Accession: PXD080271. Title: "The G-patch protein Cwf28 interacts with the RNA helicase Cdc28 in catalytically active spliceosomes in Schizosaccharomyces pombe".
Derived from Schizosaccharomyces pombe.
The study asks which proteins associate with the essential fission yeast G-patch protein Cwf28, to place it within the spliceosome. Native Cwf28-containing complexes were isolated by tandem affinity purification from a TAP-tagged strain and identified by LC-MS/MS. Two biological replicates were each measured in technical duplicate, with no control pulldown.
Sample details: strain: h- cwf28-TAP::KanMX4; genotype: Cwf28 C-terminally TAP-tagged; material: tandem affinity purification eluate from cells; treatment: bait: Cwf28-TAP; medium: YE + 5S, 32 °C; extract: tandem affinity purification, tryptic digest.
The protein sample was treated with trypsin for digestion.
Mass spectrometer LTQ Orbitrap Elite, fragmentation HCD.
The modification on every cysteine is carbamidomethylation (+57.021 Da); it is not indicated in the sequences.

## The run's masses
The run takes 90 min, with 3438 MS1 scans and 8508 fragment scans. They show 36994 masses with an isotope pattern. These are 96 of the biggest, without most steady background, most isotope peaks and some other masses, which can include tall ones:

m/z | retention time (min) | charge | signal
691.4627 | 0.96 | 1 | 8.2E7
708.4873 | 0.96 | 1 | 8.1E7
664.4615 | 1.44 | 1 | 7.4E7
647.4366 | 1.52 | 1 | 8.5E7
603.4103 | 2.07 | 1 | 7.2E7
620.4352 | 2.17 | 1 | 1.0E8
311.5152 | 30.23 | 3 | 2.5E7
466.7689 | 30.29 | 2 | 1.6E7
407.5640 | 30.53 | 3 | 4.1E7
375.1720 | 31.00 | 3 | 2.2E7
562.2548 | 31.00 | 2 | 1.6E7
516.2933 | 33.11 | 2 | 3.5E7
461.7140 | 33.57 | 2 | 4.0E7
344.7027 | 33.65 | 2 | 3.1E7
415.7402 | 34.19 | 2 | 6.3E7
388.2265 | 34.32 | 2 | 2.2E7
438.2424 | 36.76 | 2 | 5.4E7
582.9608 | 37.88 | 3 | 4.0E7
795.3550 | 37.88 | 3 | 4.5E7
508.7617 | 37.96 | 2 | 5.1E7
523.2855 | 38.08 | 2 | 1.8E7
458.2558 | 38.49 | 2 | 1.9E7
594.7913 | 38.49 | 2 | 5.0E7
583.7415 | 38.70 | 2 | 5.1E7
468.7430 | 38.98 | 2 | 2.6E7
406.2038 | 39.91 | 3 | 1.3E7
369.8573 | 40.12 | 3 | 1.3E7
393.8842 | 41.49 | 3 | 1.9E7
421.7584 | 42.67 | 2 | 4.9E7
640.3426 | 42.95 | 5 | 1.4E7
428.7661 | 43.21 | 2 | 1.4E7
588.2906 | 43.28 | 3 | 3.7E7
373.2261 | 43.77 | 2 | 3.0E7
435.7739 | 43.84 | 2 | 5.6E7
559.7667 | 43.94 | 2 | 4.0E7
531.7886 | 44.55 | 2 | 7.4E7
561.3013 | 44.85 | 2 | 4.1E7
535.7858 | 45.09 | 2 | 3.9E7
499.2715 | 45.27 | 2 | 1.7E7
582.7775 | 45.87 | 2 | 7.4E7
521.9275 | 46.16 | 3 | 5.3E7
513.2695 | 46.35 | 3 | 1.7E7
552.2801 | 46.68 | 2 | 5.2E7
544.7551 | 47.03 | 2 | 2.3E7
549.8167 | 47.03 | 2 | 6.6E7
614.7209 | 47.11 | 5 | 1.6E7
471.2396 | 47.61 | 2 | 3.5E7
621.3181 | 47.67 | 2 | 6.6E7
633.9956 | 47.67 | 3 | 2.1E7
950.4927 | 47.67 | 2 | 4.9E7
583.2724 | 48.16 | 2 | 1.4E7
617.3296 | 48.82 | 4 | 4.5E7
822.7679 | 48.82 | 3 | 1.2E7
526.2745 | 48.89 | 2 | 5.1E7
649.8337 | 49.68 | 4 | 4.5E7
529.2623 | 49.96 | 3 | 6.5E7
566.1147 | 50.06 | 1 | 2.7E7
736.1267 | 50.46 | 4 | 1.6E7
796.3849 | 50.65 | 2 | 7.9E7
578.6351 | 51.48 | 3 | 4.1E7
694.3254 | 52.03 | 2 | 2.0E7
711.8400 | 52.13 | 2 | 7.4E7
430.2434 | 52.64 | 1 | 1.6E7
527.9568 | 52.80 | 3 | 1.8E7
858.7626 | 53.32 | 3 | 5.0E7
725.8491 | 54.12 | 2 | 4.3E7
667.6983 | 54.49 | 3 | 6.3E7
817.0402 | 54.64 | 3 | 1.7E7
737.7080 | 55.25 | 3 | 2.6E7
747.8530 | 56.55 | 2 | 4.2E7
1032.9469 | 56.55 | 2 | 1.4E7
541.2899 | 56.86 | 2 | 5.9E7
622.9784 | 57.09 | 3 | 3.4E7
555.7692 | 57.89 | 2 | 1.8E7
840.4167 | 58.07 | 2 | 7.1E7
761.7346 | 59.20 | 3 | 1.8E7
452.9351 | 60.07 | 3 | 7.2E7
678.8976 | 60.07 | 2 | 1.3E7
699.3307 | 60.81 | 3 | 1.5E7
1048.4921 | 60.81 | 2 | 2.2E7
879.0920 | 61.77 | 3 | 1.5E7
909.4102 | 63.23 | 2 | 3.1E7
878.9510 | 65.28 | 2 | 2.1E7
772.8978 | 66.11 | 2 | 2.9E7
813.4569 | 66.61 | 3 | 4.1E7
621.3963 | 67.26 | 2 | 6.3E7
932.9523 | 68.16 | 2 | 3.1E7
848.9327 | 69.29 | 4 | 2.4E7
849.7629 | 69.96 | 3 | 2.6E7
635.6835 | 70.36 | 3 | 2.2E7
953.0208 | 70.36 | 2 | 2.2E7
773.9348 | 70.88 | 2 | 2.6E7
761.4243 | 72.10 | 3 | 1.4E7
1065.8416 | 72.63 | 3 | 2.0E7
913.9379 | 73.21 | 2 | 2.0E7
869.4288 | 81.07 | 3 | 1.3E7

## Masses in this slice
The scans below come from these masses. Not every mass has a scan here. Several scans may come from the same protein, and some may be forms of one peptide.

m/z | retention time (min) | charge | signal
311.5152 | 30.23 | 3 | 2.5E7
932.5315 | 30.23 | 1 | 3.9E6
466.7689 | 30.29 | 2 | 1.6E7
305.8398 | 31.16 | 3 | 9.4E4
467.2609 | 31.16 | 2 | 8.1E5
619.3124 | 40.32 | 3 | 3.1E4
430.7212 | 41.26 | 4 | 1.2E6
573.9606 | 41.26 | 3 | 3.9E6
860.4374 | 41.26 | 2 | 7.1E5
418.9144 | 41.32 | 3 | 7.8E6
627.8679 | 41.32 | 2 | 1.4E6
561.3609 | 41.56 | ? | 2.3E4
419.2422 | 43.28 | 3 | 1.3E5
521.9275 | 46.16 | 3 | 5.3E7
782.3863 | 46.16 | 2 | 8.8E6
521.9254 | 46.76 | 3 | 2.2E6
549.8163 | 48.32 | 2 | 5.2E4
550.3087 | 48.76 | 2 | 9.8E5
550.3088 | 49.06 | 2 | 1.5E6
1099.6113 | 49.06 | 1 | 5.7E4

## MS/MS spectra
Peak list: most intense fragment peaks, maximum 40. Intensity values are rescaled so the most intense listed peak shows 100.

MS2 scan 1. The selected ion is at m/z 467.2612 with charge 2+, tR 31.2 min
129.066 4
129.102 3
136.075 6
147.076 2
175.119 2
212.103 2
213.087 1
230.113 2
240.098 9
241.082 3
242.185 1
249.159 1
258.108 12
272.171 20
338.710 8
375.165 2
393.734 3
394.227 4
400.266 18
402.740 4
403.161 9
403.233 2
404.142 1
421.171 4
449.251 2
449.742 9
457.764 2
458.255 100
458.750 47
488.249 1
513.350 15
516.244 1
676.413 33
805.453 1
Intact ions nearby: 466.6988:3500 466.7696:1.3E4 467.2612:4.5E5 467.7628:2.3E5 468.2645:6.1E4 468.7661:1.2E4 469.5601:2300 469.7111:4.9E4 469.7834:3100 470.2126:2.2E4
Assignment: QQ(+0.98)YLKPR
Certainty: 90%
Runners-up: Q(+0.98)QYLKPR [5%]
Same sequence; the site is what is uncertain.
From: Pre-mRNA-splicing factor ATP-dependent RNA helicase-like protein cdc28 (cdc28, Q10752)
Identified fragments under the best match:
129.066 4 ?
129.102 3 ?
136.075 6 imm. Y
147.076 2 ?
175.119 2 y1
212.103 2 ?
213.087 1 ?
230.113 2 a2
240.098 9 b2-H2O
241.082 3 b2-NH3
242.185 1 LK internal
249.159 1 ?
258.108 12 b2
272.171 20 y2
338.710 8 y5^2+
375.165 2 ?
393.734 3 ?
394.227 4 ?
400.266 18 y3
402.740 4 ?
403.161 9 b3-H2O
403.233 2 y6^2+
404.142 1 b3-NH3
421.171 4 b3
449.251 2 ?
449.742 9 ?
457.764 2 ?
458.255 100 precursor-H2O^2+
458.750 47 precursor-NH3^2+
488.249 1 ?
513.350 15 y4
516.244 1 b4-H2O
676.413 33 y5
805.453 1 y6

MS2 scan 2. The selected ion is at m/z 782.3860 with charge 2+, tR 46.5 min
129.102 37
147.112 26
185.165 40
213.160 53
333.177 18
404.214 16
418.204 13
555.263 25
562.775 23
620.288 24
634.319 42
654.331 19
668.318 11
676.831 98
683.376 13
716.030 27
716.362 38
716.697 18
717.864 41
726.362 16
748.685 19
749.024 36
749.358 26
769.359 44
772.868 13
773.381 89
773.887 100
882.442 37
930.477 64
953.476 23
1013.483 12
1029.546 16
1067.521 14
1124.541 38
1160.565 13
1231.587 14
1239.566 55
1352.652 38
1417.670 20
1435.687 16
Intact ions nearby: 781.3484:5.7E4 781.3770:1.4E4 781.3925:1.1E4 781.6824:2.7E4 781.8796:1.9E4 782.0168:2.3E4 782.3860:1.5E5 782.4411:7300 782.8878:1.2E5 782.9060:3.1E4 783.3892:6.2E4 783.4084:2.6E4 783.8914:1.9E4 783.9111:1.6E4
Assignment: EIRDEEQLFAGEK
Certainty: 90%
From: Pre-mRNA-splicing factor ATP-dependent RNA helicase-like protein cdc28 (cdc28, Q10752)
Identified fragments:
129.102 37 y1-H2O
147.112 26 y1
185.165 40 ?
213.160 53 ?
333.177 18 y3
404.214 16 y4
418.204 13 ?
555.263 25 ?
562.775 23 ?
620.288 24 ?
634.319 42 ?
654.331 19 ?
668.318 11 ?
676.831 98 ?
683.376 13 ?
716.030 27 ?
716.362 38 ?
716.697 18 ?
717.864 41 y12^2+
726.362 16 ?
748.685 19 ?
749.024 36 ?
749.358 26 ?
769.359 44 ?
772.868 13 ?
773.381 89 precursor-H2O^2+
773.887 100 precursor-NH3^2+
882.442 37 ?
930.477 64 ?
953.476 23 ?
1013.483 12 b8
1029.546 16 ?
1067.521 14 ?
1124.541 38 ?
1160.565 13 b9
1231.587 14 b10
1239.566 55 ?
1352.652 38 ?
1417.670 20 b12
1435.687 16 ?

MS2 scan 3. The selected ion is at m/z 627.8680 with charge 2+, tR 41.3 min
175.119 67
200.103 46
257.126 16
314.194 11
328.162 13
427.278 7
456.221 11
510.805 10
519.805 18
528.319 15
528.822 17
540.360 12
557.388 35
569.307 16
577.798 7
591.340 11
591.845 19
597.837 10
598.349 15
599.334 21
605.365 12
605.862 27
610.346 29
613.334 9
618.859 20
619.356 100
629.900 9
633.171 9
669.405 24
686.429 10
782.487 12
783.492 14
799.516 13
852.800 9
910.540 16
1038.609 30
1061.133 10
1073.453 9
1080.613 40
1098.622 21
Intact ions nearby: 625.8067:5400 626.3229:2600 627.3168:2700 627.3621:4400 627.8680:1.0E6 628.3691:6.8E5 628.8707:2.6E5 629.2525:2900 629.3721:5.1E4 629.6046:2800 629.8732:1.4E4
Assignment: AQQQLEILRR
Certainty: 99%
From: Pre-mRNA-splicing factor ATP-dependent RNA helicase-like protein cdc28 (cdc28, Q10752)
Identified fragments:
175.119 67 y1
200.103 46 b2
257.126 16 QQ internal
314.194 11 y2-NH3
328.162 13 b3
427.278 7 y3-NH3
456.221 11 b4
510.805 10 ?
519.805 18 y8-NH3^2+
528.319 15 y8^2+
528.822 17 y8^2+ isotope
540.360 12 y4-NH3
557.388 35 y4
569.307 16 b5
577.798 7 ?
591.340 11 ?
591.845 19 ?
597.837 10 ?
598.349 15 ?
599.334 21 ?
605.365 12 ?
605.862 27 ?
610.346 29 ?
613.334 9 ?
618.859 20 precursor-H2O^2+
619.356 100 precursor-NH3^2+
629.900 9 ?
633.171 9 ?
669.405 24 y5-NH3
686.429 10 y5
782.487 12 y6-NH3
783.492 14 ?
799.516 13 y6
852.800 9 ?
910.540 16 y7-NH3
1038.609 30 y8-NH3
1061.133 10 ?
1073.453 9 ?
1080.613 40 b9
1098.622 21 ?

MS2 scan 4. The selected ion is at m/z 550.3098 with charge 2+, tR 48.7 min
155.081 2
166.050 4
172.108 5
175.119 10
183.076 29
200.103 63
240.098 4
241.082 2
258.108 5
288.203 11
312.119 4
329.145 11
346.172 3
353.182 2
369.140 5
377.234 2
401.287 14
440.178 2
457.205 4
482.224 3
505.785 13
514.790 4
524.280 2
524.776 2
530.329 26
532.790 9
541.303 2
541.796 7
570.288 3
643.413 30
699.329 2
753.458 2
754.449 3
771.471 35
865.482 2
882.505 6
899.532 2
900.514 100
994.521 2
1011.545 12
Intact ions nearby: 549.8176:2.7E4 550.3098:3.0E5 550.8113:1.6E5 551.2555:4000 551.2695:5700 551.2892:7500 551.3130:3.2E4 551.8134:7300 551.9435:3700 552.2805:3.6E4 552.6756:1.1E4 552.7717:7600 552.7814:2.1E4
Assignment: AQQ(+0.98)QLEILR
Certainty: 99%
From: Pre-mRNA-splicing factor ATP-dependent RNA helicase-like protein cdc28 (cdc28, Q10752)
Identified fragments:
155.081 2 ?
166.050 4 ?
172.108 5 a2
175.119 10 y1
183.076 29 b2-NH3
200.103 63 b2
240.098 4 ?
241.082 2 ?
258.108 5 QQ(+0.98) internal
288.203 11 y2
312.119 4 b3-NH3
329.145 11 b3
346.172 3 ?
353.182 2 ?
369.140 5 ?
377.234 2 y6-H2O^2+
401.287 14 y3
440.178 2 b4-NH3
457.205 4 b4
482.224 3 ?
505.785 13 y8-H2O^2+
514.790 4 y8^2+
524.280 2 ?
524.776 2 ?
530.329 26 y4
532.790 9 ?
541.303 2 precursor-H2O^2+
541.796 7 precursor-NH3^2+
570.288 3 b5
643.413 30 y5
699.329 2 b6
753.458 2 y6-H2O
754.449 3 y6-NH3
771.471 35 y6
865.482 2 ?
882.505 6 y7-H2O
899.532 2 ?
900.514 100 y7
994.521 2 ?
1011.545 12 y8-NH3

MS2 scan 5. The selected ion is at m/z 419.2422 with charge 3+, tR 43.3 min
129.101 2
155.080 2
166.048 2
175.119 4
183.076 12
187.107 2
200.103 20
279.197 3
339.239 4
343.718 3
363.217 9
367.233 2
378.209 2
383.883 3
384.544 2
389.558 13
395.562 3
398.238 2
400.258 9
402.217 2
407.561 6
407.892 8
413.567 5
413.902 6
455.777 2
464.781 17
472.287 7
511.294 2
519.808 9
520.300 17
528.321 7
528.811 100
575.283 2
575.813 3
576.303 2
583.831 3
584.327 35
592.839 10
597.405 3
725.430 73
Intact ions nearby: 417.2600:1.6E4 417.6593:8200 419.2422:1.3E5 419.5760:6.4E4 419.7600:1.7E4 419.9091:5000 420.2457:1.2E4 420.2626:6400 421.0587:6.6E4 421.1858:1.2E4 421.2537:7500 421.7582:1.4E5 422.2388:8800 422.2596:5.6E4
Relative to scan 3, the neutral mass is about 0.98 Da heavier. Shared peaks include scan 3's b2 and y1. Shifted by that mass, divided by the ion's charge: that scan's y8^2+ to 528.811.
Assignment: AQQQ(+0.98)LEILRR
Certainty: 95%
From: Pre-mRNA-splicing factor ATP-dependent RNA helicase-like protein cdc28 (cdc28, Q10752)
Identified fragments:
129.101 2 ?
155.080 2 ?
166.048 2 ?
175.119 4 y1
183.076 12 b2-NH3
187.107 2 ?
200.103 20 b2
279.197 3 y4^2+
339.239 4 ?
343.718 3 y5^2+
363.217 9 ?
367.233 2 ?
378.209 2 ?
383.883 3 ?
384.544 2 ?
389.558 13 ?
395.562 3 y9^3+
398.238 2 ?
400.258 9 y6^2+
402.217 2 ?
407.561 6 ?
407.892 8 ?
413.567 5 precursor-NH3^3+
413.902 6 precursor-NH3^3+ isotope
455.777 2 y7-H2O^2+
464.781 17 y7^2+
472.287 7 ?
511.294 2 ?
519.808 9 y8-H2O^2+
520.300 17 y8-NH3^2+
528.321 7 ?
528.811 100 y8^2+
575.283 2 ?
575.813 3 ?
576.303 2 ?
583.831 3 y9-H2O^2+
584.327 35 y9-NH3^2+
592.839 10 y9^2+
597.405 3 ?
725.430 73 ?

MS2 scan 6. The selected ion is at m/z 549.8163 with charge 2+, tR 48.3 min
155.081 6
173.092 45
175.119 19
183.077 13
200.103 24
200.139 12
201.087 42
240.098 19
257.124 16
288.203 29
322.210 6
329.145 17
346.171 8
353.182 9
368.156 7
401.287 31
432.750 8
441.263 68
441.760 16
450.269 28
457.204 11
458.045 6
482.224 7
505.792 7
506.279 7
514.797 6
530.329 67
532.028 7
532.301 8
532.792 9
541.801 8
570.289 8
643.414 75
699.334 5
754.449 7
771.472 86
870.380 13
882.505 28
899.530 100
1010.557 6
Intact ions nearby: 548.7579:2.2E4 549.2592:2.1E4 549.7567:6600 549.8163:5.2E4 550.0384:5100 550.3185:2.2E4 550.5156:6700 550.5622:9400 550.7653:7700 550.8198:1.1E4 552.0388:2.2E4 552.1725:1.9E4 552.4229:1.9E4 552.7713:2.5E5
Against scan 4, this peptide measures about 0.99 Da lighter. Recurring here: scan 4's b2, y1, y2, y3, y4, y5 and y6. Shifted by that mass: that scan's y7 to 899.530.
Assignment: AQQQLEILR
Certainty: 99%
From: Pre-mRNA-splicing factor ATP-dependent RNA helicase-like protein cdc28 (cdc28, Q10752)
Identified fragments:
155.081 6 ?
173.092 45 ?
175.119 19 y1
183.077 13 b2-NH3
200.103 24 b2
200.139 12 ?
201.087 42 ?
240.098 19 ?
257.124 16 QQ internal
288.203 29 y2
322.210 6 y5^2+
329.145 17 ?
346.171 8 ?
353.182 9 ?
368.156 7 ?
401.287 31 y3
432.750 8 ?
441.263 68 y7-H2O^2+
441.760 16 y7-NH3^2+
450.269 28 y7^2+
457.204 11 ?
458.045 6 ?
482.224 7 ?
505.792 7 ?
506.279 7 ?
514.797 6 ?
530.329 67 y4
532.028 7 ?
532.301 8 ?
532.792 9 ?
541.801 8 ?
570.289 8 ?
643.414 75 y5
699.334 5 ?
754.449 7 y6-NH3
771.472 86 y6
870.380 13 ?
882.505 28 y7-NH3
899.530 100 y7
1010.557 6 y8-NH3

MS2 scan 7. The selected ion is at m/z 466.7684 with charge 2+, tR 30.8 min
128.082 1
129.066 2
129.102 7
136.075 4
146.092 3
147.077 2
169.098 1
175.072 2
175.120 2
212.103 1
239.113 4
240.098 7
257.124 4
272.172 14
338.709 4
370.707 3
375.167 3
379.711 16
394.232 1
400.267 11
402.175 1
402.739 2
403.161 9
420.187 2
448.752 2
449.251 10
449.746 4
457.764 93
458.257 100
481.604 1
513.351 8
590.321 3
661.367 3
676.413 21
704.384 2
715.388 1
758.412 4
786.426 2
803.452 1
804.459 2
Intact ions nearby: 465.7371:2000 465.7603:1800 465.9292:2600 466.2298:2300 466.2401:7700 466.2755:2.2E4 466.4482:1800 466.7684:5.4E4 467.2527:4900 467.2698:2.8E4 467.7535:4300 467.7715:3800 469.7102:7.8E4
Against scan 1, the neutral mass is about 0.99 Da lighter. The peaks in common include scan 1's y1, y2, y3, y4, y5 and y5^2+. Shifted by that mass, divided by the ion's charge: that scan's b2 to 257.124, b3 to 420.187, y6^2+ to 402.739.
Assignment: QQYLKPR
Certainty: 99%
From: Pre-mRNA-splicing factor ATP-dependent RNA helicase-like protein cdc28 (cdc28, Q10752)
Identified fragments:
128.082 1 ?
129.066 2 ?
129.102 7 ?
136.075 4 imm. Y
146.092 3 ?
147.077 2 ?
169.098 1 ?
175.072 2 ?
175.120 2 y1
212.103 1 ?
239.113 4 b2-H2O
240.098 7 b2-NH3
257.124 4 b2
272.172 14 y2
338.709 4 y5^2+
370.707 3 b6-H2O^2+
375.167 3 ?
379.711 16 b6^2+
394.232 1 ?
400.267 11 y3
402.175 1 b3-H2O
402.739 2 y6^2+
403.161 9 b3-NH3
420.187 2 b3
448.752 2 ?
449.251 10 ?
449.746 4 ?
457.764 93 precursor-H2O^2+
458.257 100 precursor-NH3^2+
481.604 1 ?
513.351 8 y4
590.321 3 ?
661.367 3 b5
676.413 21 y5
704.384 2 ?
715.388 1 ?
758.412 4 b6
786.426 2 ?
803.452 1 ?
804.459 2 ?

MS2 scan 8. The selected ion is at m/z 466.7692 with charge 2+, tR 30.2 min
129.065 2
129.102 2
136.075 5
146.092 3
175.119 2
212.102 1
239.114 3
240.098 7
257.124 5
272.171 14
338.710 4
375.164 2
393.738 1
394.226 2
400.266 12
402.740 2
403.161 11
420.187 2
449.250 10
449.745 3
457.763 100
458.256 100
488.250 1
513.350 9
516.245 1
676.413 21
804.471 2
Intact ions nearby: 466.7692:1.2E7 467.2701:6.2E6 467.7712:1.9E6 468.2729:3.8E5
Same precursor as scan 7. The peaks in common include scan 7's b3, y1, y2, y3, y4, y5, y5^2+ and y6^2+.
Assignment: QQYLKPR
Certainty: 99%
From: Pre-mRNA-splicing factor ATP-dependent RNA helicase-like protein cdc28 (cdc28, Q10752)
Identified fragments:
129.065 2 ?
129.102 2 ?
136.075 5 imm. Y
146.092 3 ?
175.119 2 y1
212.102 1 ?
239.114 3 b2-H2O
240.098 7 b2-NH3
257.124 5 b2
272.171 14 y2
338.710 4 y5^2+
375.164 2 ?
393.738 1 ?
394.226 2 y6-NH3^2+
400.266 12 y3
402.740 2 y6^2+
403.161 11 b3-NH3
420.187 2 b3
449.250 10 ?
449.745 3 ?
457.763 100 precursor-H2O^2+
458.256 100 precursor-NH3^2+
488.250 1 ?
513.350 9 y4
516.245 1 b4-NH3
676.413 21 y5
804.471 2 y6

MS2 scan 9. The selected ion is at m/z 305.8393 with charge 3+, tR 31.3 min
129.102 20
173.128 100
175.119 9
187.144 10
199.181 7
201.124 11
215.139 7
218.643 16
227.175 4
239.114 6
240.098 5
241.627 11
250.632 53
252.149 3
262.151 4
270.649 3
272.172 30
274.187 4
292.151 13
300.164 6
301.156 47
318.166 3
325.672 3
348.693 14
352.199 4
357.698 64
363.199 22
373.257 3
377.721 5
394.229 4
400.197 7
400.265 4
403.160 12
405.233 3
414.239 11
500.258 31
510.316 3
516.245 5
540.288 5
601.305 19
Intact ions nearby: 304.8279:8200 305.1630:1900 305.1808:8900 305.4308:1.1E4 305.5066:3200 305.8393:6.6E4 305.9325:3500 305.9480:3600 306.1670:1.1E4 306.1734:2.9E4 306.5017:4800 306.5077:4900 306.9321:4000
Assignment: SLLTHTSR with an M+1 precursor
Certainty: 90%
From: Large ribosomal subunit protein uL3A (rpl301, P40372) (or a close relative)
Identified fragments:
129.102 20 ?
173.128 100 a2
175.119 9 y1
187.144 10 LT-CO internal
199.181 7 LL-CO internal
201.124 11 b2
215.139 7 LT internal
218.643 16 ?
227.175 4 LL internal
239.114 6 TH internal
240.098 5 ?
241.627 11 y4-H2O^2+
250.632 53 y4^2+
252.149 3 ?
262.151 4 y2
270.649 3 ?
272.172 30 ?
274.187 4 ?
292.151 13 y5-H2O^2+
300.164 6 ?
301.156 47 y5^2+
318.166 3 ?
325.672 3 ?
348.693 14 y6-H2O^2+
352.199 4 LTH internal
357.698 64 y6^2+
363.199 22 y3
373.257 3 ?
377.721 5 ?
394.229 4 ?
400.197 7 ?
400.265 4 ?
403.160 12 ?
405.233 3 y7-H2O^2+
414.239 11 y7^2+
500.258 31 y4
510.316 3 ?
516.245 5 ?
540.288 5 ?
601.305 19 y5

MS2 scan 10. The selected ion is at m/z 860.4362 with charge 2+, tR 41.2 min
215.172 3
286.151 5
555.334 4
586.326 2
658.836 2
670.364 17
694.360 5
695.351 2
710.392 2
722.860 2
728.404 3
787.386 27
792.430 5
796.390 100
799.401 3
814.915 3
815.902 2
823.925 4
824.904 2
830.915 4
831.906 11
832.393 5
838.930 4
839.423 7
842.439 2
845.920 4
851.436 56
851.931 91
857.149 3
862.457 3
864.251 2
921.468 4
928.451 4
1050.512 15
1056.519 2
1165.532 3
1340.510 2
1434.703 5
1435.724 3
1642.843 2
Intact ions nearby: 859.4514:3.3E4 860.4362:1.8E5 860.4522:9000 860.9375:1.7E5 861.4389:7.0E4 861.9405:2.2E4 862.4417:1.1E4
Assignment: REIRDEEQLFAGEK
Certainty: 99%
From: Pre-mRNA-splicing factor ATP-dependent RNA helicase-like protein cdc28 (cdc28, Q10752)
Identified fragments:
215.172 3 ?
286.151 5 b2
555.334 4 b4
586.326 2 ?
658.836 2 b10^2+
670.364 17 b5
694.360 5 b11^2+
695.351 2 ?
710.392 2 ?
722.860 2 b12^2+
728.404 3 ?
787.386 27 b13^2+
792.430 5 y7
796.390 100 ?
799.401 3 b6
814.915 3 ?
815.902 2 ?
823.925 4 ?
824.904 2 ?
830.915 4 ?
831.906 11 ?
832.393 5 ?
838.930 4 ?
839.423 7 ?
842.439 2 ?
845.920 4 ?
851.436 56 precursor-H2O^2+
851.931 91 precursor-NH3^2+
857.149 3 ?
862.457 3 ?
864.251 2 ?
921.468 4 y8
928.451 4 b7
1050.512 15 y9
1056.519 2 b8
1165.532 3 y10
1340.510 2 ?
1434.703 5 y12
1435.724 3 ?
1642.843 2 ?

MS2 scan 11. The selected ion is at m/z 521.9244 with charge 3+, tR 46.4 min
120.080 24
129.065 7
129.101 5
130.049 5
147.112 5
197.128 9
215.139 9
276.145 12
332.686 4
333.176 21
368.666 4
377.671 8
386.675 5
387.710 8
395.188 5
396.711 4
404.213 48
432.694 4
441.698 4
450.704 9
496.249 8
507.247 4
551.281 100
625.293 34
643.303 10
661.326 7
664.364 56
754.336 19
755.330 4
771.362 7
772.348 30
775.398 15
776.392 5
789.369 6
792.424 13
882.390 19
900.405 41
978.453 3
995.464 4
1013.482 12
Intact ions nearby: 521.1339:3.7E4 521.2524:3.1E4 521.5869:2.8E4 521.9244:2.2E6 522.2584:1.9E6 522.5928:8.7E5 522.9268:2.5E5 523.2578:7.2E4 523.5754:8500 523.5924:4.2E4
The same neutral mass as scan 2, in a different charge state and at about the same time. The peaks in common include scan 2's b8, y1, y3 and y4.
Assignment: EIRDEEQLFAGEK
Certainty: 99%
From: Pre-mRNA-splicing factor ATP-dependent RNA helicase-like protein cdc28 (cdc28, Q10752)
Identified fragments:
120.080 24 imm. F
129.065 7 AG internal
129.101 5 y1-H2O
130.049 5 ?
147.112 5 y1
197.128 9 ?
215.139 9 a2
276.145 12 y5^2+
332.686 4 y6^2+
333.176 21 y3
368.666 4 ?
377.671 8 b6-H2O^2+
386.675 5 b6^2+
387.710 8 y7-H2O^2+
395.188 5 ?
396.711 4 y7^2+
404.213 48 y4
432.694 4 ?
441.698 4 b7-H2O^2+
450.704 9 b7^2+
496.249 8 b4-H2O
507.247 4 b8^2+
551.281 100 y5
625.293 34 b5-H2O
643.303 10 b5
661.326 7 y11^2+
664.364 56 y6
754.336 19 b6-H2O
755.330 4 ?
771.362 7 ?
772.348 30 b6
775.398 15 y7-NH3
776.392 5 ?
789.369 6 ?
792.424 13 y7
882.390 19 b7-H2O
900.405 41 b7
978.453 3 ?
995.464 4 ?
1013.482 12 b8

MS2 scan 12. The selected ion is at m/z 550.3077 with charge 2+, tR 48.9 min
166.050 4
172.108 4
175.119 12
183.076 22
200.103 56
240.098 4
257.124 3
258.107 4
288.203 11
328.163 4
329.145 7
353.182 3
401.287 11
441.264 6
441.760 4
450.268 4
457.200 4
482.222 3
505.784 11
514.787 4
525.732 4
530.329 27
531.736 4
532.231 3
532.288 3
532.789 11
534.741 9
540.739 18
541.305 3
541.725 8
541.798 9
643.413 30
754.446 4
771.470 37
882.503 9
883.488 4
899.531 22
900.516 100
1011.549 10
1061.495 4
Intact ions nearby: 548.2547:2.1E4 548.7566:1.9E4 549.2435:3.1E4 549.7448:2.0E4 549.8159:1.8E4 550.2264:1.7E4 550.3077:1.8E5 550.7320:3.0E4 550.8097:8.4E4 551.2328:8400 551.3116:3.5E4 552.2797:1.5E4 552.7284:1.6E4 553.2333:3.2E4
Same precursor as scan 4 and at about the same time. The peaks in common include scan 4's y1, y2, y3, y4, y5, y6, y7 and y8^2+.
Assignment: AQQ(+0.98)QLEILR
Certainty: 99%
From: Pre-mRNA-splicing factor ATP-dependent RNA helicase-like protein cdc28 (cdc28, Q10752)
Identified fragments:
166.050 4 ?
172.108 4 a2
175.119 12 y1
183.076 22 b2-NH3
200.103 56 b2
240.098 4 ?
257.124 3 ?
258.107 4 QQ(+0.98) internal
288.203 11 y2
328.163 4 ?
329.145 7 b3
353.182 3 ?
401.287 11 y3
441.264 6 ?
441.760 4 y7-H2O^2+
450.268 4 ?
457.200 4 b4
482.222 3 ?
505.784 11 y8-H2O^2+
514.787 4 y8^2+
525.732 4 ?
530.329 27 y4
531.736 4 ?
532.231 3 ?
532.288 3 ?
532.789 11 ?
534.741 9 ?
540.739 18 ?
541.305 3 precursor-H2O^2+
541.725 8 ?
541.798 9 precursor-NH3^2+
643.413 30 y5
754.446 4 y6-NH3
771.470 37 y6
882.503 9 y7-H2O
883.488 4 y7-NH3
899.531 22 ?
900.516 100 y7
1011.549 10 y8-NH3
1061.495 4 ?

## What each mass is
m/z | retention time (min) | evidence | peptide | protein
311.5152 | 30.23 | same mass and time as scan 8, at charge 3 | QQYLKPR | cdc28
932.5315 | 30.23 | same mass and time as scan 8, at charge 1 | QQYLKPR | cdc28
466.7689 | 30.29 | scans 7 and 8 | QQYLKPR | cdc28
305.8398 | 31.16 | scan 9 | SLLTHTSR with an M+1 precursor | rpl301 (or a close relative)
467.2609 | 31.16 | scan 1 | QQ(+0.98)YLKPR (site uncertain) | cdc28
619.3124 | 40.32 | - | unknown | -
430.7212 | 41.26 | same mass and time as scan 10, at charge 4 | REIRDEEQLFAGEK | cdc28
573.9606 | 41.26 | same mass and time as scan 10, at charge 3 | REIRDEEQLFAGEK | cdc28
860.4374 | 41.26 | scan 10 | REIRDEEQLFAGEK | cdc28
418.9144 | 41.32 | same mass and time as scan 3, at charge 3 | AQQQLEILRR | cdc28
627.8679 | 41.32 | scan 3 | AQQQLEILRR | cdc28
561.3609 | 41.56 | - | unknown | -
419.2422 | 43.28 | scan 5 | AQQQ(+0.98)LEILRR | cdc28
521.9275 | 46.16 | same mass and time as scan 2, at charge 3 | EIRDEEQLFAGEK | cdc28
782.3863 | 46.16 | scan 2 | EIRDEEQLFAGEK | cdc28
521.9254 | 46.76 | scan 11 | EIRDEEQLFAGEK | cdc28
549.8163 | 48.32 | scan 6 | AQQQLEILR | cdc28
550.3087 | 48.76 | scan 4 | AQQ(+0.98)QLEILR | cdc28
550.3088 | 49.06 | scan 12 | AQQ(+0.98)QLEILR | cdc28
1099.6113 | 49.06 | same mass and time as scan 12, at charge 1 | AQQ(+0.98)QLEILR | cdc28

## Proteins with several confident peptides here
- Scans 1, 2, 3, 4, 5, 6, 7, 8, 10, 11 and 12: 5 peptides of Pre-mRNA-splicing factor ATP-dependent RNA helicase-like protein cdc28 (cdc28, Q10752). These scans cover residues 241-270 of its 1055 residues.